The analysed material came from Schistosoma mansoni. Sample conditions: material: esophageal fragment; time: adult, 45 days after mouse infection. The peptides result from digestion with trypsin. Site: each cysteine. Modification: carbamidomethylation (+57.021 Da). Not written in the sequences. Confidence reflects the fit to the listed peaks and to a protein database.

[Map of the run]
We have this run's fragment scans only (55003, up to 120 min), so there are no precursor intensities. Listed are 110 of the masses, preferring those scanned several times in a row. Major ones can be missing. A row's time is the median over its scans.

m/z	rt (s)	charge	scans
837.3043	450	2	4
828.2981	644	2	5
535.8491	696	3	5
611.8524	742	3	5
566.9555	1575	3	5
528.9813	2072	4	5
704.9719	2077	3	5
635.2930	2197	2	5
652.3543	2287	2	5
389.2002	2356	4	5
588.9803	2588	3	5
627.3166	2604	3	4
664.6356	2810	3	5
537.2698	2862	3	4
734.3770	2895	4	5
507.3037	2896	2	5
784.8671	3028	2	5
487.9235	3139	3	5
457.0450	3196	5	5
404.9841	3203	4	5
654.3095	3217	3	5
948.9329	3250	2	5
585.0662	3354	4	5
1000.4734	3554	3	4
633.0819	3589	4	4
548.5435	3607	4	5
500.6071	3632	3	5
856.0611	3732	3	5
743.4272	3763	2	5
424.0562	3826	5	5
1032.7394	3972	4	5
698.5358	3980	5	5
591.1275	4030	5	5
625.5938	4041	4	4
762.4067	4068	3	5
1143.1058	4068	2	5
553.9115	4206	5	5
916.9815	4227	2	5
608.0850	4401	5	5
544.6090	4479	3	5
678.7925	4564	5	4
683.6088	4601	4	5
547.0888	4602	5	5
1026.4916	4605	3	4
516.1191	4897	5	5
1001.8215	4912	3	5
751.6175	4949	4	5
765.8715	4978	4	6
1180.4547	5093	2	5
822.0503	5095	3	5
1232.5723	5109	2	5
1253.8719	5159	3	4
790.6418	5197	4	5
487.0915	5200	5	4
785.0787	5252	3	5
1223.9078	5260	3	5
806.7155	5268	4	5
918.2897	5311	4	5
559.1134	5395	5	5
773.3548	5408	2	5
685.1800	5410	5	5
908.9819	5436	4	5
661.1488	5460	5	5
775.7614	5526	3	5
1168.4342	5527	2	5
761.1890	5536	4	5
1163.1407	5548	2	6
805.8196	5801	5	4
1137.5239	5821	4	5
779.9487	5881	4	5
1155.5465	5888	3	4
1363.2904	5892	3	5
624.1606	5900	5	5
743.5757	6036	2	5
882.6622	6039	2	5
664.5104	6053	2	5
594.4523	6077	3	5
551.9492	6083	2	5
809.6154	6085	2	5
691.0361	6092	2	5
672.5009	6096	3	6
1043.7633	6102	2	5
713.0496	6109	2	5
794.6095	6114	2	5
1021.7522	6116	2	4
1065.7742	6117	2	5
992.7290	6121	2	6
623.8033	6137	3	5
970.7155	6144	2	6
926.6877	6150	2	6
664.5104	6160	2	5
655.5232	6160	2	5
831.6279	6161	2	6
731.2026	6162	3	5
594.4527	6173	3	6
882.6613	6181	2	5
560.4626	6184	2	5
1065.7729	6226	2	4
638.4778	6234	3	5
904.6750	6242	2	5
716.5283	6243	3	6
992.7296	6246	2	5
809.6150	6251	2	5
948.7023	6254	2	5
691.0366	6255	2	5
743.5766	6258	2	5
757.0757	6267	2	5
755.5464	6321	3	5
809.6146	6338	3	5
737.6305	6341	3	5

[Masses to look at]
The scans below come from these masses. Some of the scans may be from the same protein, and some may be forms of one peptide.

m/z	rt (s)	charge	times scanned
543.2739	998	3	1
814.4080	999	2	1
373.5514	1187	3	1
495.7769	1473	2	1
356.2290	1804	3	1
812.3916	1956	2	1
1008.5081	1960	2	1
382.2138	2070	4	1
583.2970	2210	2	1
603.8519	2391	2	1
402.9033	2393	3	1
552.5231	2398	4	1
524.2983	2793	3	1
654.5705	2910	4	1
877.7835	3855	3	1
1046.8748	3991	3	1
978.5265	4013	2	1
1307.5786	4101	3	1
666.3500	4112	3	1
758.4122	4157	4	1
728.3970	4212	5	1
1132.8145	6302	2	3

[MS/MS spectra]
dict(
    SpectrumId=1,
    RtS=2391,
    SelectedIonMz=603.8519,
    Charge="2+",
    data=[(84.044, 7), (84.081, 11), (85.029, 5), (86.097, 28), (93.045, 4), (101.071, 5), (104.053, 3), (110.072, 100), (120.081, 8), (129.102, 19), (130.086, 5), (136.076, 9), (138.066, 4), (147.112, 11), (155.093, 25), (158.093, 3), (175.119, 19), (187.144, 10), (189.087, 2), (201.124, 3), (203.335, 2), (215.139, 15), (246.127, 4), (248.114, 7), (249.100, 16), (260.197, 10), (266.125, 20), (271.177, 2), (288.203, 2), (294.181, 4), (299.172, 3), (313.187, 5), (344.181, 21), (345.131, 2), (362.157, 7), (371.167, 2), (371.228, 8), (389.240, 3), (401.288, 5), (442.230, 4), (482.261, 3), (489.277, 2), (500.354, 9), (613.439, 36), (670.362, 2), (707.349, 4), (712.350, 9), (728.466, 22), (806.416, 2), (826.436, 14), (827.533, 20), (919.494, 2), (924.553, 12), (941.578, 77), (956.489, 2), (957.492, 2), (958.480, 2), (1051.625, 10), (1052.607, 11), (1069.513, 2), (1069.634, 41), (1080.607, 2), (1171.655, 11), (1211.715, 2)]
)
Putative IDs: {"HQNVDIVIIR": "99%"}
Source protein: Isocitrate dehydrogenase [NAD] subunit, mitochondrial (G4V5Y0)
Peak identities: {"Q-NH3 immonium": 84.04, "L/I immonium": 86.10, "Q immonium": 101.07, "H immonium": 110.07, "y1-NH3+": 158.09, "y1+": 175.12, "b2-H2O+": 248.11, "b2-NH3+": 249.10, "b2+": 266.13, "y2-NH3+": 271.18, "y2+": 288.20, "b3-H2O+": 362.16, "y3+": 401.29, "NVDI internal": 442.23, "y4+": 500.35, "y5+": 613.44, "b6+": 707.35, "y6+": 728.47, "b7+": 806.42, "y7+": 827.53, "b8+": 919.49, "y8-NH3+": 924.55, "y8+": 941.58, "y9-H2O+": 1051.63, "y9-NH3+": 1052.61, "y9+": 1069.63}

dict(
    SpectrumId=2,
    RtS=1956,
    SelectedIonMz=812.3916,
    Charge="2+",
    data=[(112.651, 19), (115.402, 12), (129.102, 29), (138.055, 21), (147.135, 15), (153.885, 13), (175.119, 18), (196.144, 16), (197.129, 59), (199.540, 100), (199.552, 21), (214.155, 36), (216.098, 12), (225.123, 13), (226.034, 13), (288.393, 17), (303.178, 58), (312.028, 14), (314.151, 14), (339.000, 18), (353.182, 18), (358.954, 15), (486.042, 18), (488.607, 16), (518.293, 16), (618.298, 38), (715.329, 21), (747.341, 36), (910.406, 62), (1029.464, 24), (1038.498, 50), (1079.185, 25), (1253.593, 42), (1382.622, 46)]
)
Putative IDs: {"QLESQKYEWEQR": "99%"}
Source protein: Putative troponin I (G4VJ45)
Peak identities: {"y1+": 175.12, "a2+": 214.16, "SQ internal": 216.10, "b2-NH3+": 225.12, "y2+": 303.18, "b3-H2O+": 353.18, "y4+": 618.30, "y5+": 747.34, "y6+": 910.41, "y7+": 1038.50, "y9+": 1253.59, "y10+": 1382.62}

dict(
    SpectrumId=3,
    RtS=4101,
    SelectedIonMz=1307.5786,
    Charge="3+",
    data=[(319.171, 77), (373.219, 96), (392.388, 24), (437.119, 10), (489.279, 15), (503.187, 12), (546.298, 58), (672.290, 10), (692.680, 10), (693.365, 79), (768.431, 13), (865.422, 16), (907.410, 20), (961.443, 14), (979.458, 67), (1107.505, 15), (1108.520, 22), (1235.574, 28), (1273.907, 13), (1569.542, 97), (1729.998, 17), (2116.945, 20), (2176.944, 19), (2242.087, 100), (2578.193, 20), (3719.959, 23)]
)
Putative IDs: {"DLSSNYNIGVFDQYQPTGQDNSNQQQNGDFGGISGR": "90%"}
Source protein: Putative leucine-rich transmembrane proteins (A0A3Q0KPC2)
Peak identities: {"y3+": 319.17, "y5+": 489.28, "y6+": 546.30, "y7+": 693.37, "y9+": 865.42, "b8+": 907.41, "y10-H2O+": 961.44, "y10+": 979.46, "y11+": 1107.51, "y12+": 1235.57, "y21+": 2176.94}

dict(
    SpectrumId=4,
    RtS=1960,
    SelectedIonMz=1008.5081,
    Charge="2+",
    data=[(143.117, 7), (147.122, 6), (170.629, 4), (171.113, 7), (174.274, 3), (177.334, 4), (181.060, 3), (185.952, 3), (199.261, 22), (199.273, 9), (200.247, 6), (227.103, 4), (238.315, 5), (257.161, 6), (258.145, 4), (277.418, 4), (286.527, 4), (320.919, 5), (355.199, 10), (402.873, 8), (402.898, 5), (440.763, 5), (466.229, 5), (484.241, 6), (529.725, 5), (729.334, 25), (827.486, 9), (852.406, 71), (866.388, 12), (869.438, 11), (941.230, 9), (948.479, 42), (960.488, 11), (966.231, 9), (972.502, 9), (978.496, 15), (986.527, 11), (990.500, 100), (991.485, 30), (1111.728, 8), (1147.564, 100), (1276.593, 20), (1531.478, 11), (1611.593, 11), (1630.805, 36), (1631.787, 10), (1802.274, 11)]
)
Putative IDs: {"GISQPEKEPLAHGYGNYR": "90%"}
Source protein: Putative leucine-rich transmembrane proteins (A0A3Q0KPC2)
Peak identities: {"a2+": 143.12, "b2+": 171.11, "PE internal": 227.10, "b3+": 258.15, "PEK internal": 355.20, "b5-NH3+": 466.23, "PEKE internal": 484.24, "y6+": 729.33, "b8-NH3+": 852.41, "y7+": 866.39, "b8+": 869.44, "b9-H2O+": 948.48, "y10+": 1147.56, "y11+": 1276.59, "y14+": 1630.81}

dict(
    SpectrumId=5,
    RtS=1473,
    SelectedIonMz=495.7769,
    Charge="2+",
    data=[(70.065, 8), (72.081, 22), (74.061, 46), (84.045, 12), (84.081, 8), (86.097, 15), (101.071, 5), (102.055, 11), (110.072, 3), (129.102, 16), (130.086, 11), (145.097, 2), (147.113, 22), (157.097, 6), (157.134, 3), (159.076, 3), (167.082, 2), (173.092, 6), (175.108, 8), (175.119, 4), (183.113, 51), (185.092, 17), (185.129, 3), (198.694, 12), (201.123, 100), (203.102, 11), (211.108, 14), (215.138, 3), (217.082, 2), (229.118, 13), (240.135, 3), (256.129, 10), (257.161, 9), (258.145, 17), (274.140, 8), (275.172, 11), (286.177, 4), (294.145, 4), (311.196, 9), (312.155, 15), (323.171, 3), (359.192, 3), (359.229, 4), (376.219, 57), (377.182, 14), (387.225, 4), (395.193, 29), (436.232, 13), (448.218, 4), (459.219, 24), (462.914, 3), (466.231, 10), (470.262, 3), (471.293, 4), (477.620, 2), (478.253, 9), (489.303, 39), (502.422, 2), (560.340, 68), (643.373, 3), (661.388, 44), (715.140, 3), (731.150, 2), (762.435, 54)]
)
Putative IDs: {"EVTTAITQK": "99%"}
Source protein: 60S ribosomal protein L7a (A0A3Q0KV34)
Peak identities: {"V immonium": 72.08, "T immonium": 74.06, "E-H2O immonium": 84.05, "K-NH3 immonium": 84.08, "L/I immonium": 86.10, "Q immonium": 101.07, "a1+": 102.06, "y1-H2O+": 129.10, "y1-NH3+": 130.09, "TA-CO internal": 145.10, "y1+": 147.11, "AI-CO internal": 157.13, "TA internal": 173.09, "TT-CO internal": 175.11, "TT-H2O internal": 185.09, "AI internal": 185.13, "a2+": 201.12, "TT internal": 203.10, "b2-H2O+": 211.11, "IT internal": 215.14, "b2+": 229.12, "TTA-H2O internal": 256.13, "y2-H2O+": 257.16, "y2-NH3+": 258.15, "TTA internal": 274.14, "y2+": 275.17, "TAI internal": 286.18, "b3-H2O+": 312.16, "y3-NH3+": 359.19, "y3+": 376.22, "TTAI internal": 387.23, "y4-H2O+": 471.29, "y4+": 489.30, "y5+": 560.34, "y6-H2O+": 643.37, "y6+": 661.39, "y7+": 762.44}

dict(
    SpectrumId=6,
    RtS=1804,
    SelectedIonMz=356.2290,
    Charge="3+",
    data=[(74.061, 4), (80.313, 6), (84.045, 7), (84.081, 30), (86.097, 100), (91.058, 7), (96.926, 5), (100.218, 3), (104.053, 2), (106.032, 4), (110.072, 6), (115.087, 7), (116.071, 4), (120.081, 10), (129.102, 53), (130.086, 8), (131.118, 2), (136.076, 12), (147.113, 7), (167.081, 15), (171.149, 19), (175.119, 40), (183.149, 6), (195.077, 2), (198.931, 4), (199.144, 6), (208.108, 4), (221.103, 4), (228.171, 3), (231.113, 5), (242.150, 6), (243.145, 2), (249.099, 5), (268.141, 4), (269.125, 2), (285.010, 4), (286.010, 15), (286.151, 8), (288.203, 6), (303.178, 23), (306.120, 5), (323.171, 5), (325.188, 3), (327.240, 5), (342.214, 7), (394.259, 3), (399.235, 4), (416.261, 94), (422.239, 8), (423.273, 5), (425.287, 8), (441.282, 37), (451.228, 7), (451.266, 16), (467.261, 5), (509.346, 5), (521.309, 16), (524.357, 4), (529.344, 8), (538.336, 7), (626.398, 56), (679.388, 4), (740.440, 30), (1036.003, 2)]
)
Putative IDs: {"VVKNPLIQR": "99%"}
Source protein: 60S ribosomal protein L7a (A0A3Q0KV34)
Peak identities: {"Q-NH3 immonium": 84.05, "K-NH3 immonium": 84.08, "L/I immonium": 86.10, "a2+": 171.15, "y1+": 175.12, "b2+": 199.14, "VK internal": 228.17, "IQ internal": 242.15, "KN internal": 243.15, "y2-NH3+": 286.15, "y2+": 303.18, "NPL internal": 325.19, "b3+": 327.24, "VKN internal": 342.21, "y3-NH3+": 399.24, "y3+": 416.26, "b4-H2O+": 423.27, "b4+": 441.28, "b5-NH3+": 521.31, "y4+": 529.34, "b5+": 538.34, "y5+": 626.40, "y6+": 740.44}

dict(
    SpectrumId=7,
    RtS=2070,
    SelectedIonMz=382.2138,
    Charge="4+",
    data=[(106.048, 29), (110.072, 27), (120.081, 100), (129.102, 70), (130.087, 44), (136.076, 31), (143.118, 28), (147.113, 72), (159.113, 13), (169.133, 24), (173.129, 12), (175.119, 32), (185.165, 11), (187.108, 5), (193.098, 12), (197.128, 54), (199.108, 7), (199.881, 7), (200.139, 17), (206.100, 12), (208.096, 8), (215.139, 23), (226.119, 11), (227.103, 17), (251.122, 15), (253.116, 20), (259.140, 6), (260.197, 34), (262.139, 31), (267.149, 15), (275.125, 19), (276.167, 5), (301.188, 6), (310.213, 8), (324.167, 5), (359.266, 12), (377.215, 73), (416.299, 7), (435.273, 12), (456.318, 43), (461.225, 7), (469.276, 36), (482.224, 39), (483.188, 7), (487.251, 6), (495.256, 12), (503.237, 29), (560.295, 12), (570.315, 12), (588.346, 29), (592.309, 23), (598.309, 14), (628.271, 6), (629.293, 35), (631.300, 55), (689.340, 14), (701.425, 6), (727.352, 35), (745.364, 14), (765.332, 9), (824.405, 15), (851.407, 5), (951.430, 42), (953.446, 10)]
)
Putative IDs: {"EIVHHEPEVPVIK": "90%"}
Source protein: 60S ribosomal protein L7a (A0A3Q0KV34)
Peak identities: {"H immonium": 110.07, "y1-H2O+": 129.10, "y1-NH3+": 130.09, "y1+": 147.11, "a2+": 215.14, "y2+": 260.20, "PVI internal": 310.21, "y3+": 359.27, "y4+": 456.32, "VHHE internal": 503.24, "b5-H2O+": 598.31, "b6-H2O+": 727.35, "b6+": 745.36, "b7-H2O+": 824.41, "b8-H2O+": 953.45}

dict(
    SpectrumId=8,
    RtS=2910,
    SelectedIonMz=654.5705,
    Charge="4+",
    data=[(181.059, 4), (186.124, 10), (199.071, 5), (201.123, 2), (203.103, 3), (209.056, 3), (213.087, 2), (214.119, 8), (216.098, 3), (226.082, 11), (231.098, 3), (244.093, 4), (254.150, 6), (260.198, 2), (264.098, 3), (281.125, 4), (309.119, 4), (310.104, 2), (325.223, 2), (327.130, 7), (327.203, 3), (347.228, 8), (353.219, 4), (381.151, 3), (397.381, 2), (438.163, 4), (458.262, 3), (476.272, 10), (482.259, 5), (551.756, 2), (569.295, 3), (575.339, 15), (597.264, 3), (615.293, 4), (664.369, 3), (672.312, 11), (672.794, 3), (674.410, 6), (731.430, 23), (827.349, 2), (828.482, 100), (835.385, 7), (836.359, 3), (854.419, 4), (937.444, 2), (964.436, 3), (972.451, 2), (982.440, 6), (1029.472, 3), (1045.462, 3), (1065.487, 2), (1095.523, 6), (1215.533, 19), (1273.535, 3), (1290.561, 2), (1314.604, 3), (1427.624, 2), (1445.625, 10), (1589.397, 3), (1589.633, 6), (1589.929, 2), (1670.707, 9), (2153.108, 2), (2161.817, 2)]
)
Putative IDs: {"ENTEGEYSRLEHENVPGVVESLK": "90%"}
Source protein: Isocitrate dehydrogenase [NAD] subunit, mitochondrial (G4V5Y0)
Peak identities: {"NV-CO internal": 186.12, "SL internal": 201.12, "TE-CO internal": 203.10, "TE-H2O internal": 213.09, "NV internal": 214.12, "a2+": 216.10, "b2-H2O+": 226.08, "TE internal": 231.10, "b2+": 244.09, "VPG internal": 254.15, "y2+": 260.20, "b3-H2O+": 327.13, "y3+": 347.23, "VPGV internal": 353.22, "HEN internal": 381.15, "y4-H2O+": 458.26, "y4+": 476.27, "PGVVE internal": 482.26, "PGVVES internal": 569.30, "y5+": 575.34, "y6+": 674.41, "y7+": 731.43, "y8+": 828.48, "b11-H2O+": 1290.56, "b12-H2O+": 1427.62, "b12+": 1445.63, "b14-H2O+": 1670.71}

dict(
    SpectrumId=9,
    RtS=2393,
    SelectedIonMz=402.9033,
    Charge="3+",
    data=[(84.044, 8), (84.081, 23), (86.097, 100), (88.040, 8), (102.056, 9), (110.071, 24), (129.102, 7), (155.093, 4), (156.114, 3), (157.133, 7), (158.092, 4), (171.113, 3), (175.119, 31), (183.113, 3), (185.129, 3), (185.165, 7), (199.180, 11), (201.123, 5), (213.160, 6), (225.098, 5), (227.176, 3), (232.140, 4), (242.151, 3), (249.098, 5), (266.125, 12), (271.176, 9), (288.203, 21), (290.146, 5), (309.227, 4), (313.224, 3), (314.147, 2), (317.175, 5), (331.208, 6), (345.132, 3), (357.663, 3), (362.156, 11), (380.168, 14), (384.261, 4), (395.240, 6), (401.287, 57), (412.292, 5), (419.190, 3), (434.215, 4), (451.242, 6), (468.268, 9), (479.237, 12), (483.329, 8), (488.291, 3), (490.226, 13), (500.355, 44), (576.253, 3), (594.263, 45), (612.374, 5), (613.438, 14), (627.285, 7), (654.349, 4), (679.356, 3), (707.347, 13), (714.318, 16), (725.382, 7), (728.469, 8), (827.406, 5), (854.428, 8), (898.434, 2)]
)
The same neutral mass as scan 1, at another charge and at about the same time. Shared peaks include that scan's b2+, b6+, y1+, y2+, y3+, y4+, y5+ and y6+.
Putative IDs: {"HQNVDIVIIR": "99%"}
Source protein: Isocitrate dehydrogenase [NAD] subunit, mitochondrial (G4V5Y0)
Peak identities: {"Q-NH3 immonium": 84.04, "L/I immonium": 86.10, "D immonium": 88.04, "H immonium": 110.07, "y1-NH3+": 158.09, "y1+": 175.12, "IV-CO internal": 185.17, "IV internal": 213.16, "b2-NH3+": 249.10, "b2+": 266.13, "y2-NH3+": 271.18, "y2+": 288.20, "b3-H2O+": 362.16, "b3+": 380.17, "y3-NH3+": 384.26, "y3+": 401.29, "a4+": 451.24, "b4+": 479.24, "y4-NH3+": 483.33, "y4+": 500.36, "b5-H2O+": 576.25, "b5+": 594.26, "y5+": 613.44, "a6+": 679.36, "b6+": 707.35, "y6+": 728.47}
Probable second peptide in the scan: ILQEAWHVGR (3+, m/z 403.56): b2+ 227.18, y2+ 232.14, y3+ 331.21, y4+ 468.27, y5+ 654.35, y6+ 725.38, y7+ 854.43

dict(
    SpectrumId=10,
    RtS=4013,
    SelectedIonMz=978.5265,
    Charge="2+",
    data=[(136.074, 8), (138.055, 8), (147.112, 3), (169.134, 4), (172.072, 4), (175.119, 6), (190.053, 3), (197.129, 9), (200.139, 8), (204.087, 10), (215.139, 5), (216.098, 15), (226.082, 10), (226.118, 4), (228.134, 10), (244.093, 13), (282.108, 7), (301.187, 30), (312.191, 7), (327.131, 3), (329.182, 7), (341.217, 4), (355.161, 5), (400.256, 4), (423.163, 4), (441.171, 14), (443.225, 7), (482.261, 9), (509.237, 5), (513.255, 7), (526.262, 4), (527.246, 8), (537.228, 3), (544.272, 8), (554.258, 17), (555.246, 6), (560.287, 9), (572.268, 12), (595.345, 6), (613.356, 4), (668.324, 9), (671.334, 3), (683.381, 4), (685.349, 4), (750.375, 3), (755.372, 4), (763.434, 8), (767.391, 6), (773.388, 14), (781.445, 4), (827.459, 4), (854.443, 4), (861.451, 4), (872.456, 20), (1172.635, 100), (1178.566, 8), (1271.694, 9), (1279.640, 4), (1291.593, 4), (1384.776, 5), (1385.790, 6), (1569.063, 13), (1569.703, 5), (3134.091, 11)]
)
Putative IDs: {"ENTNILVPLTSTLCVPGK": "99%"}
Source protein: Putative prefoldin subunit (A0A3Q0KHP7)
Peak identities: {"y1+": 147.11, "VP-CO internal": 169.13, "VP internal": 197.13, "NI-CO internal": 200.14, "LT internal": 215.14, "a2+": 216.10, "b2-H2O+": 226.08, "NI internal": 228.13, "b2+": 244.09, "y3+": 301.19, "PLT internal": 312.19, "b3-H2O+": 327.13, "TNI internal": 329.18, "NIL internal": 341.22, "y4+": 400.26, "b4-H2O+": 441.17, "NTNI internal": 443.23, "a5+": 544.27, "b5-H2O+": 554.26, "b5-NH3+": 555.25, "y5+": 560.29, "b5+": 572.27, "PLTSTL internal": 613.36, "b6-NH3+": 668.32, "b6+": 685.35, "b7-NH3+": 767.39, "y8+": 861.45, "y11+": 1172.64, "y12+": 1271.69, "y13+": 1384.78, "y13+ M+1": 1385.79}

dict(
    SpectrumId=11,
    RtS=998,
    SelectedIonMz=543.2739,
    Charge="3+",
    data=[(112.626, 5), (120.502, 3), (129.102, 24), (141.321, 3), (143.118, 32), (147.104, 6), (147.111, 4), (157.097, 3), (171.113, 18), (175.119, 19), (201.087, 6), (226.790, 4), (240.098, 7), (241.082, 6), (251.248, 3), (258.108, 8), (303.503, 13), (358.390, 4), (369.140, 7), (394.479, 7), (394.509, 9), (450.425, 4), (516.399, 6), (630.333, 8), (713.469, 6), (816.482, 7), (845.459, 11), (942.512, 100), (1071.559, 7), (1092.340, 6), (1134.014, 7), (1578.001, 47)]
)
Putative IDs: {"VAEEQEPSKNNQVR": "90%"}
Source protein: Putative troponin I (G4VJ45)
Peak identities: {"a2+": 143.12, "b2+": 171.11, "y1+": 175.12, "AE internal": 201.09, "EQ-H2O internal": 240.10, "EQ internal": 258.11, "y5+": 630.33, "y7+": 845.46, "y8+": 942.51, "y9+": 1071.56}

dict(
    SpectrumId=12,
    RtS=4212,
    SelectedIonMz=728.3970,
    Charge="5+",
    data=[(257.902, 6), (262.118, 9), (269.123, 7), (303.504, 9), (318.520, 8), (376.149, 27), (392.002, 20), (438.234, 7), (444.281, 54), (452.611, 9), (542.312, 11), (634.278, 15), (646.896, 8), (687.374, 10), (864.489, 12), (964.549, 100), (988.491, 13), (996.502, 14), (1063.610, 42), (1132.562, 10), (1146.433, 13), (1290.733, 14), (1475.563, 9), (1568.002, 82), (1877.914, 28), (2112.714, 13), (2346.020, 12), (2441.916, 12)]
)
Putative IDs: {"IPPPIHQFSQTLDRNSAGQIFNLVTKYQPLSK": "60%"}
Source protein: 60S ribosomal protein L7a (A0A3Q0KV34), if the peptide is right
Peak identities: {"y4+": 444.28, "PPPIH internal": 542.31, "y8+": 964.55, "y9+": 1063.61, "y11+": 1290.73}

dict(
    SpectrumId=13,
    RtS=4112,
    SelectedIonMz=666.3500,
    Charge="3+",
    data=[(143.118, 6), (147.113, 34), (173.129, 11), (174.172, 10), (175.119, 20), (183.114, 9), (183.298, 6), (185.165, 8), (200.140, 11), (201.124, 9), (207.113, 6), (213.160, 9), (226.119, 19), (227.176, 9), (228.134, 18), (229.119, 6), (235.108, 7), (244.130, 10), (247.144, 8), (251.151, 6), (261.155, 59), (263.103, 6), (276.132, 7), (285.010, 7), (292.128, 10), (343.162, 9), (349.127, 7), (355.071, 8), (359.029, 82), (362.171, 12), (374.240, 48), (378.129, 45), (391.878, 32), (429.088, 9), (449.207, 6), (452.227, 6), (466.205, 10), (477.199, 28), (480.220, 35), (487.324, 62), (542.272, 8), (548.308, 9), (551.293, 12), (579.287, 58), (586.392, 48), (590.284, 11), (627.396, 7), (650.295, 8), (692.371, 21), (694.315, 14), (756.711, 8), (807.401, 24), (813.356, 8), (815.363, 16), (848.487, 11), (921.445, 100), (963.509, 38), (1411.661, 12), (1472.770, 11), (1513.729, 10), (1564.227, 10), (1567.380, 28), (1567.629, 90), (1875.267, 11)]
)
Putative IDs: {"INDHVLDNIDDFVILNK": "99%"}
Source protein: Putative leucine-rich transmembrane proteins (A0A3Q0KPC2)
Peak identities: {"y1+": 147.11, "VL-CO internal": 185.17, "a2+": 200.14, "LD-CO internal": 201.12, "VL internal": 213.16, "IL internal": 227.18, "b2+": 228.13, "LD internal": 229.12, "DF-CO internal": 235.11, "y2-NH3+": 244.13, "FV internal": 247.14, "y2+": 261.16, "DF internal": 263.10, "b3+": 343.16, "DFV internal": 362.17, "y3+": 374.24, "DDF internal": 378.13, "a4+": 452.23, "NDHV internal": 466.21, "DDFV internal": 477.20, "b4+": 480.22, "y4+": 487.32, "a5+": 551.29, "b5+": 579.29, "y5+": 586.39, "b6+": 692.37, "b7+": 807.40, "y7+": 848.49, "b8+": 921.45, "y8+": 963.51, "b12+": 1411.66}

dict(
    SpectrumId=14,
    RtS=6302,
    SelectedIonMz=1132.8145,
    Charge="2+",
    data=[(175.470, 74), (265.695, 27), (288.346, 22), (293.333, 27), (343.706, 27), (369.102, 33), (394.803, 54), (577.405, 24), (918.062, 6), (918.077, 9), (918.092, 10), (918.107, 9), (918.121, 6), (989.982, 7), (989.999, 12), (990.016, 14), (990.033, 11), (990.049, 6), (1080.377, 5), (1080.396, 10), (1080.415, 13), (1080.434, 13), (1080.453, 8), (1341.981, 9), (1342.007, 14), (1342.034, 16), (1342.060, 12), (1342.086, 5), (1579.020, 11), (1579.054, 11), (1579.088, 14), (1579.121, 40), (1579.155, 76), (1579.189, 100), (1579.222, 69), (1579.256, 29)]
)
Putative IDs: no confident match

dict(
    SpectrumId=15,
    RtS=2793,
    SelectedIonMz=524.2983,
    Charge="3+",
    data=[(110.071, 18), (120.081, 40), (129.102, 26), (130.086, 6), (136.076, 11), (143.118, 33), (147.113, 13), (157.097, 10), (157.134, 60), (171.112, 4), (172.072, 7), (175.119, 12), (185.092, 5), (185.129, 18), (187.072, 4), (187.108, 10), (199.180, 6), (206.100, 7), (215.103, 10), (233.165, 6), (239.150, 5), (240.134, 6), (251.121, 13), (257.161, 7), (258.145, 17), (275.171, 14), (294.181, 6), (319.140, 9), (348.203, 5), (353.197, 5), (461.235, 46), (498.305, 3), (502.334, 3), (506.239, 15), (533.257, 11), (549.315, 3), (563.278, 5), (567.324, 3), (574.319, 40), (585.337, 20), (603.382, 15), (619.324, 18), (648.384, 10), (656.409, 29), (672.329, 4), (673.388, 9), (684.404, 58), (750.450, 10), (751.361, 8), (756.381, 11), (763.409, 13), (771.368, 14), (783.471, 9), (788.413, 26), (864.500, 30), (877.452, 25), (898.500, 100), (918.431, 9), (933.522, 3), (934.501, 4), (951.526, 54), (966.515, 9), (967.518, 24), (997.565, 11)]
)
Putative IDs: {"LIRDSVVDVIGEQK": "99%"}
Source protein: Isocitrate dehydrogenase [NAD] subunit, mitochondrial (G4V5Y0)
Peak identities: {"y1-H2O+": 129.10, "y1-NH3+": 130.09, "y1+": 147.11, "a2+": 199.18, "y2-H2O+": 257.16, "y2-NH3+": 258.15, "y2+": 275.17, "y4+": 461.24, "b4+": 498.31, "b5-H2O+": 567.32, "y5+": 574.32, "b5+": 585.34, "a6+": 656.41, "y6+": 673.39, "b6+": 684.40, "b7+": 783.47, "y7+": 788.41, "b8+": 898.50, "b9+": 997.57}

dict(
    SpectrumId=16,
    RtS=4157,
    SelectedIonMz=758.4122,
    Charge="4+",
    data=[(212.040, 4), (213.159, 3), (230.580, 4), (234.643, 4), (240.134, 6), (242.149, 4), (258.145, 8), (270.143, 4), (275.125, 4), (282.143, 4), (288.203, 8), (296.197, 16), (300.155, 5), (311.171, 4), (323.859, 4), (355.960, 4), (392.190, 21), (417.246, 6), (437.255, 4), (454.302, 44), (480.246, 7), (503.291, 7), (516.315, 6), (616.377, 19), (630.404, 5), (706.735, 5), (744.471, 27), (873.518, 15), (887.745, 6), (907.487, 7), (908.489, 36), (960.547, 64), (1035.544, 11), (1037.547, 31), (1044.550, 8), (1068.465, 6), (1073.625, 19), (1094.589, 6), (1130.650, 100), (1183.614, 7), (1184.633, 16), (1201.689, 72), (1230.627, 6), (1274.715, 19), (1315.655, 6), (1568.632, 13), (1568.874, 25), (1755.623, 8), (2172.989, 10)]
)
Putative IDs: {"LSLSNVDGPYRLDAQSLAGLSEKLNTLR": "90%"}
Source protein: Putative leucine-rich transmembrane proteins (A0A3Q0KPC2)
Peak identities: {"EK-H2O internal": 240.13, "LAG internal": 242.15, "EK internal": 258.15, "y2+": 288.20, "b3-H2O+": 296.20, "LDA internal": 300.16, "y7++": 437.26, "y4+": 503.29, "y5+": 616.38, "y6+": 744.47, "y7+": 873.52, "y8+": 960.55, "y9+": 1073.63, "y10+": 1130.65, "y11+": 1201.69}
Probable second peptide in the scan: EAMFQDYLVELR (2+, m/z 757.37): y3+ 417.25, y4+ 516.32, y7+ 907.49, y8+ 1035.54

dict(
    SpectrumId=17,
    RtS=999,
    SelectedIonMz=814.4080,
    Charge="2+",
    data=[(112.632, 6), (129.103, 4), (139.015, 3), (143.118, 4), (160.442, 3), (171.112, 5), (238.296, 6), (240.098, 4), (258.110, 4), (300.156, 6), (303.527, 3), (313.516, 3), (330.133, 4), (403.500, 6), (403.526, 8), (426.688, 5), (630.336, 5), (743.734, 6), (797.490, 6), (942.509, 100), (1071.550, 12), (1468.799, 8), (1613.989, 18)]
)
The same neutral mass as scan 11, at another charge and at about the same time. Shared peaks include scan 11's b2+, y5+, y8+ and y9+.
Putative IDs: {"VAEEQEPSKNNQVR": "90%"}
Source protein: Putative troponin I (G4VJ45)
Peak identities: {"a2+": 143.12, "b2+": 171.11, "EQ-H2O internal": 240.10, "EQ internal": 258.11, "b3+": 300.16, "y5+": 630.34, "y8+": 942.51, "y9+": 1071.55}

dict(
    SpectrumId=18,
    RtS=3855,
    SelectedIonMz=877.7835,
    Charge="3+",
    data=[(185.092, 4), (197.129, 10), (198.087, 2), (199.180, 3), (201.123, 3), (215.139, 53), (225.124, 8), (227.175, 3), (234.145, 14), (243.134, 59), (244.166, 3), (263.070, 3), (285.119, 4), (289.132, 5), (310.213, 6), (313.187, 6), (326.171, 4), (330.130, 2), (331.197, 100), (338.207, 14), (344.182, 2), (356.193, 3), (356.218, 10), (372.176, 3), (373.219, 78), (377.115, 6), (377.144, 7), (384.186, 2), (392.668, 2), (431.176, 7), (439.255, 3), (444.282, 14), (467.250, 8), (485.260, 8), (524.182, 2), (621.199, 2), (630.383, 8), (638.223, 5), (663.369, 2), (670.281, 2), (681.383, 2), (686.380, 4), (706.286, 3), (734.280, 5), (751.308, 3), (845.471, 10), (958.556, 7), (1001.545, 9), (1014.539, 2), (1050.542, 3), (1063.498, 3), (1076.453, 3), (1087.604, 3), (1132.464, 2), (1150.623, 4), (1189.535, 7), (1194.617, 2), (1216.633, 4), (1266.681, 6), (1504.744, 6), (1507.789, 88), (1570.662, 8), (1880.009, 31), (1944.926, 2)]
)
Putative IDs: {"ELIELTVDDVCKEELSQSVIPSK": "99%"}
Source protein: Putative leucine-rich transmembrane proteins (A0A3Q0KPC2)
Peak identities: {"PS internal": 185.09, "LI-CO internal": 199.18, "TV internal": 201.12, "a2+": 215.14, "b2-H2O+": 225.12, "LI internal": 227.18, "y2+": 234.15, "b2+": 243.13, "CK internal": 289.13, "VIP internal": 310.21, "y3-H2O+": 313.19, "ELT-H2O internal": 326.17, "VDD internal": 330.13, "y3+": 331.20, "b3-H2O+": 338.21, "ELT internal": 344.18, "b3+": 356.22, "EEL internal": 372.18, "TVDD internal": 431.18, "y4+": 444.28, "b4-H2O+": 467.25, "b4+": 485.26, "y6+": 630.38, "b6-H2O+": 681.38, "y8+": 845.47, "y9+": 958.56, "y10+": 1087.60, "y11+": 1216.63}

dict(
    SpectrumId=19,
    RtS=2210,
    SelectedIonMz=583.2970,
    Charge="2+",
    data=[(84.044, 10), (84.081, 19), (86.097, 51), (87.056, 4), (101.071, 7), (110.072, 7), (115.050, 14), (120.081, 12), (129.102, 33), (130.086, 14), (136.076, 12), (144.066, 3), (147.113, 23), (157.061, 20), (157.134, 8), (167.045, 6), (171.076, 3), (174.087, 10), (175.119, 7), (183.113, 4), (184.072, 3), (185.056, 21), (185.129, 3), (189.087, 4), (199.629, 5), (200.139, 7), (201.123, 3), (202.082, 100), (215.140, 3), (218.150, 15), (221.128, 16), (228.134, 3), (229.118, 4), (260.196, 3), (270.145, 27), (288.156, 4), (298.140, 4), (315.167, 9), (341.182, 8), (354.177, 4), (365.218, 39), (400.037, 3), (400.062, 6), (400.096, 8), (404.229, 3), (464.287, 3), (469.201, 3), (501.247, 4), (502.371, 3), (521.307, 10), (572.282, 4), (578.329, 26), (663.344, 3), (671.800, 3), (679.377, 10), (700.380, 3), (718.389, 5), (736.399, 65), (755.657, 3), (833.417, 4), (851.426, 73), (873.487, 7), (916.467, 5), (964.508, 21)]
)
Putative IDs: {"SNLN(deam)GTGGVFAK": "99%"}
Source protein: Putative troponin I (G4VJ45)
Peak identities: {"K-NH3 immonium": 84.08, "L/I immonium": 86.10, "N immonium": 87.06, "GG internal": 115.05, "F immonium": 120.08, "y1-H2O+": 129.10, "y1-NH3+": 130.09, "y1+": 147.11, "a2+": 174.09, "b2-H2O+": 184.07, "b2-NH3+": 185.06, "y2-H2O+": 200.14, "y2-NH3+": 201.12, "b2+": 202.08, "y2+": 218.15, "NL internal": 228.13, "LN(deam) internal": 229.12, "b3-NH3+": 298.14, "b3+": 315.17, "y3+": 365.22, "y4+": 464.29, "b5-H2O+": 469.20, "y5+": 521.31, "y6+": 578.33, "y7+": 679.38, "y8-H2O+": 718.39, "y8+": 736.40, "y9-H2O+": 833.42, "y9+": 851.43, "y10+": 964.51}

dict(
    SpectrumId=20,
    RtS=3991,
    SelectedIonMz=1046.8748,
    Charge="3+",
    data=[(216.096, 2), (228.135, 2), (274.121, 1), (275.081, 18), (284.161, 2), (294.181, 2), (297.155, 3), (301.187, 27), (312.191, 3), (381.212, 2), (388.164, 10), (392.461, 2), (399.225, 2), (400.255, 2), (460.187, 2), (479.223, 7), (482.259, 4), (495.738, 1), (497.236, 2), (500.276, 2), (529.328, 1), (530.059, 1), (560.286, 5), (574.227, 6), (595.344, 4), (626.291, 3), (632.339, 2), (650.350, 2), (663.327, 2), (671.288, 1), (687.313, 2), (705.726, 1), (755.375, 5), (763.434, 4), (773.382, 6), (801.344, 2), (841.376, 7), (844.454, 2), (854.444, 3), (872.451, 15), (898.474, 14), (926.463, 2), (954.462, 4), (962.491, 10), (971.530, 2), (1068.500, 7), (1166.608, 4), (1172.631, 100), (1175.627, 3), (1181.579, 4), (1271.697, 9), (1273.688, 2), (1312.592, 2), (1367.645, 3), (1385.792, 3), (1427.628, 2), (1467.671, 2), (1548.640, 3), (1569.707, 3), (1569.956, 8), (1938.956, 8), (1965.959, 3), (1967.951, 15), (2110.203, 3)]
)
Against scan 10, the neutral mass is about 1182.56 Da heavier. Recurring here: that scan's y3+, y4+, y5+, y11+ and y12+.
Putative IDs: {"NCLGELNPERENTNILVPLTSTLCVPGK": "90%"}
Source protein: Putative prefoldin subunit (A0A3Q0KHP7)
Peak identities: {"NT internal": 216.10, "LN internal": 228.14, "CL internal": 274.12, "b2+": 275.08, "y3-NH3+": 284.16, "PLT-H2O internal": 294.18, "y3+": 301.19, "PLT internal": 312.19, "b3+": 388.16, "PLTS internal": 399.23, "y4+": 400.26, "CLGE internal": 460.19, "y5+": 560.29, "b5+": 574.23, "PEREN internal": 626.29, "b6+": 687.31, "b7+": 801.34, "y9+": 962.49, "y11+": 1172.63, "y12+": 1271.70, "b11+": 1312.59}

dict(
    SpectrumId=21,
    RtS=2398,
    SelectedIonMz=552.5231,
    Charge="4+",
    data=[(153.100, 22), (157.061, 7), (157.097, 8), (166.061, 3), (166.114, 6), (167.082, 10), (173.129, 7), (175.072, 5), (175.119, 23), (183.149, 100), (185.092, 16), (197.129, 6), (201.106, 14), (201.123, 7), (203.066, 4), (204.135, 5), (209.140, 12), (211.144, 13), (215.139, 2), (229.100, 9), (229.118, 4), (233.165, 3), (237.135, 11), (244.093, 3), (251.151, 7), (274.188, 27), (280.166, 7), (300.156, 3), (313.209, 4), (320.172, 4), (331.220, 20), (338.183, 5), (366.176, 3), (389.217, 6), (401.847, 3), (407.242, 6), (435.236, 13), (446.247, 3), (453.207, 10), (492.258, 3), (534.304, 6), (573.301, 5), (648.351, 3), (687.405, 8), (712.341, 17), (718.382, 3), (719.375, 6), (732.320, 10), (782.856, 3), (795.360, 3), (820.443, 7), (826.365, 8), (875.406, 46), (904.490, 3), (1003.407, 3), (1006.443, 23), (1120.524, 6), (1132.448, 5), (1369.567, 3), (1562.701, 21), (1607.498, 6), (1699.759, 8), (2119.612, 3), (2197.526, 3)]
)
Putative IDs: {"PIPSIHVNSIEDTENDDRR": "90%"}
Source protein: Putative troponin I (G4VJ45)
Peak identities: {"y2++": 166.11, "y1+": 175.12, "a2+": 183.15, "b2+": 211.14, "y2-H2O+": 313.21, "SIH-H2O internal": 320.17, "y2+": 331.22, "SIH internal": 338.18, "PSIH internal": 435.24, "y3+": 446.25, "y7++": 453.21, "PSIHV internal": 534.30, "PSIHVN internal": 648.35, "y12++": 732.32, "y8-NH3+": 1003.41, "y9-NH3+": 1132.45, "y13+": 1562.70, "y14+": 1699.76}

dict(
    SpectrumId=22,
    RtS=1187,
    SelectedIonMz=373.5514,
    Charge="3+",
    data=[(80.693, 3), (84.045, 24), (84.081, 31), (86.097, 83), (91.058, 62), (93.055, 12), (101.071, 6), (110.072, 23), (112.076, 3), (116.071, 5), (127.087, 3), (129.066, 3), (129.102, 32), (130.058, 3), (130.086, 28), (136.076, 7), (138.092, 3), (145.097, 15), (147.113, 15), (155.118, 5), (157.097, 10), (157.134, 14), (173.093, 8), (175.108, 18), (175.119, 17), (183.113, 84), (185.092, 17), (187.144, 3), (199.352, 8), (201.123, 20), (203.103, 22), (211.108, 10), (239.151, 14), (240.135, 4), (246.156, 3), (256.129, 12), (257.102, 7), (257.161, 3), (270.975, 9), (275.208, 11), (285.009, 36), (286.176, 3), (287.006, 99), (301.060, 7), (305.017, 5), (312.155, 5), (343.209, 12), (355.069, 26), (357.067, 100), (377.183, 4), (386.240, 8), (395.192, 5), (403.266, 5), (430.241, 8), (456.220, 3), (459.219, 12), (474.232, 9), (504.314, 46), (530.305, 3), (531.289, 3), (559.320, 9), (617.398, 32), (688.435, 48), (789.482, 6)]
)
Relative to scan 5, this peptide measures about 128.09 Da heavier. Shared peaks include scan 5's y1+. Moved by the same mass: scan 5's y2+ to 403.27 (y3+ here), y3+ to 504.31 (y4+ here), y4+ to 617.40 (y5+ here), y5+ to 688.44 (y6+ here), y6+ to 789.48 (y7+ here).
Putative IDs: {"EVTTAITQKK": "99%"}
Source protein: 60S ribosomal protein L7a (A0A3Q0KV34)
Peak identities: {"E-H2O immonium": 84.05, "K-NH3 immonium": 84.08, "L/I immonium": 86.10, "Q immonium": 101.07, "y1-H2O+": 129.10, "y1-NH3+": 130.09, "y1+": 147.11, "a2+": 201.12, "b2-H2O+": 211.11, "y2+": 275.21, "TAI internal": 286.18, "b3-H2O+": 312.16, "y3-NH3+": 386.24, "y3+": 403.27, "y4+": 504.31, "y5+": 617.40, "y6+": 688.44, "y7+": 789.48}

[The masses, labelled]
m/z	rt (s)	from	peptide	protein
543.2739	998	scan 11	VAEEQEPSKNNQVR	Putative troponin I (G4VJ45)
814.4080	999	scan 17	VAEEQEPSKNNQVR	Putative troponin I (G4VJ45)
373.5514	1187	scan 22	EVTTAITQKK	60S ribosomal protein L7a (A0A3Q0KV34)
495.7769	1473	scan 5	EVTTAITQK	60S ribosomal protein L7a (A0A3Q0KV34)
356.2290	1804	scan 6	VVKNPLIQR	60S ribosomal protein L7a (A0A3Q0KV34)
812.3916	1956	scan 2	QLESQKYEWEQR	Putative troponin I (G4VJ45)
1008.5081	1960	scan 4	GISQPEKEPLAHGYGNYR	Putative leucine-rich transmembrane proteins (A0A3Q0KPC2)
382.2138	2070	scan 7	EIVHHEPEVPVIK	60S ribosomal protein L7a (A0A3Q0KV34)
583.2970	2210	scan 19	SNLN(deam)GTGGVFAK	Putative troponin I (G4VJ45)
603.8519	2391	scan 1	HQNVDIVIIR	Isocitrate dehydrogenase [NAD] subunit, mitochondrial (G4V5Y0)
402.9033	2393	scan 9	HQNVDIVIIR	Isocitrate dehydrogenase [NAD] subunit, mitochondrial (G4V5Y0)
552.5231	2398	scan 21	PIPSIHVNSIEDTENDDRR	Putative troponin I (G4VJ45)
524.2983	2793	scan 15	LIRDSVVDVIGEQK	Isocitrate dehydrogenase [NAD] subunit, mitochondrial (G4V5Y0)
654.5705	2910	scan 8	ENTEGEYSRLEHENVPGVVESLK	Isocitrate dehydrogenase [NAD] subunit, mitochondrial (G4V5Y0)
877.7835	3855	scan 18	ELIELTVDDVCKEELSQSVIPSK	Putative leucine-rich transmembrane proteins (A0A3Q0KPC2)
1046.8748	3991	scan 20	NCLGELNPERENTNILVPLTSTLCVPGK	Putative prefoldin subunit (A0A3Q0KHP7)
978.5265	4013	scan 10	ENTNILVPLTSTLCVPGK	Putative prefoldin subunit (A0A3Q0KHP7)
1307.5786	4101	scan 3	DLSSNYNIGVFDQYQPTGQDNSNQQQNGDFGGISGR	Putative leucine-rich transmembrane proteins (A0A3Q0KPC2)
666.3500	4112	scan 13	INDHVLDNIDDFVILNK	Putative leucine-rich transmembrane proteins (A0A3Q0KPC2)
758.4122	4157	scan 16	LSLSNVDGPYRLDAQSLAGLSEKLNTLR	Putative leucine-rich transmembrane proteins (A0A3Q0KPC2)
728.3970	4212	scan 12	IPPPIHQFSQTLDRNSAGQIFNLVTKYQPLSK (uncertain)	60S ribosomal protein L7a (A0A3Q0KV34), if the peptide is right
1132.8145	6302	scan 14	unlabelled	-

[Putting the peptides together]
- Scans 1, 8, 9 and 15: 3 peptides of Isocitrate dehydrogenase [NAD] subunit, mitochondrial (G4V5Y0). These scans cover residues 168-200 and 357-370 of its 399 residues.
- Scans 2, 11, 17, 19 and 21: 4 peptides of Putative troponin I (G4VJ45). These scans cover residues 2-20, 149-162, 239-250 and 324-335 of its 337 residues.
- Scans 3, 4, 13, 16 and 18: 5 peptides of Putative leucine-rich transmembrane proteins (A0A3Q0KPC2). These scans cover residues 116-160, 257-315 and 417-434 of its 438 residues.
- Scans 5, 6, 7 and 22: 4 peptides of 60S ribosomal protein L7a (A0A3Q0KV34). These scans cover residues 16-28, 51-59 and 167-176 of its 291 residues. Scan 12 may belong here too.
- Scans 10 and 20: 2 peptides of Putative prefoldin subunit (A0A3Q0KHP7). These scans cover residues 49-76 of its 152 residues.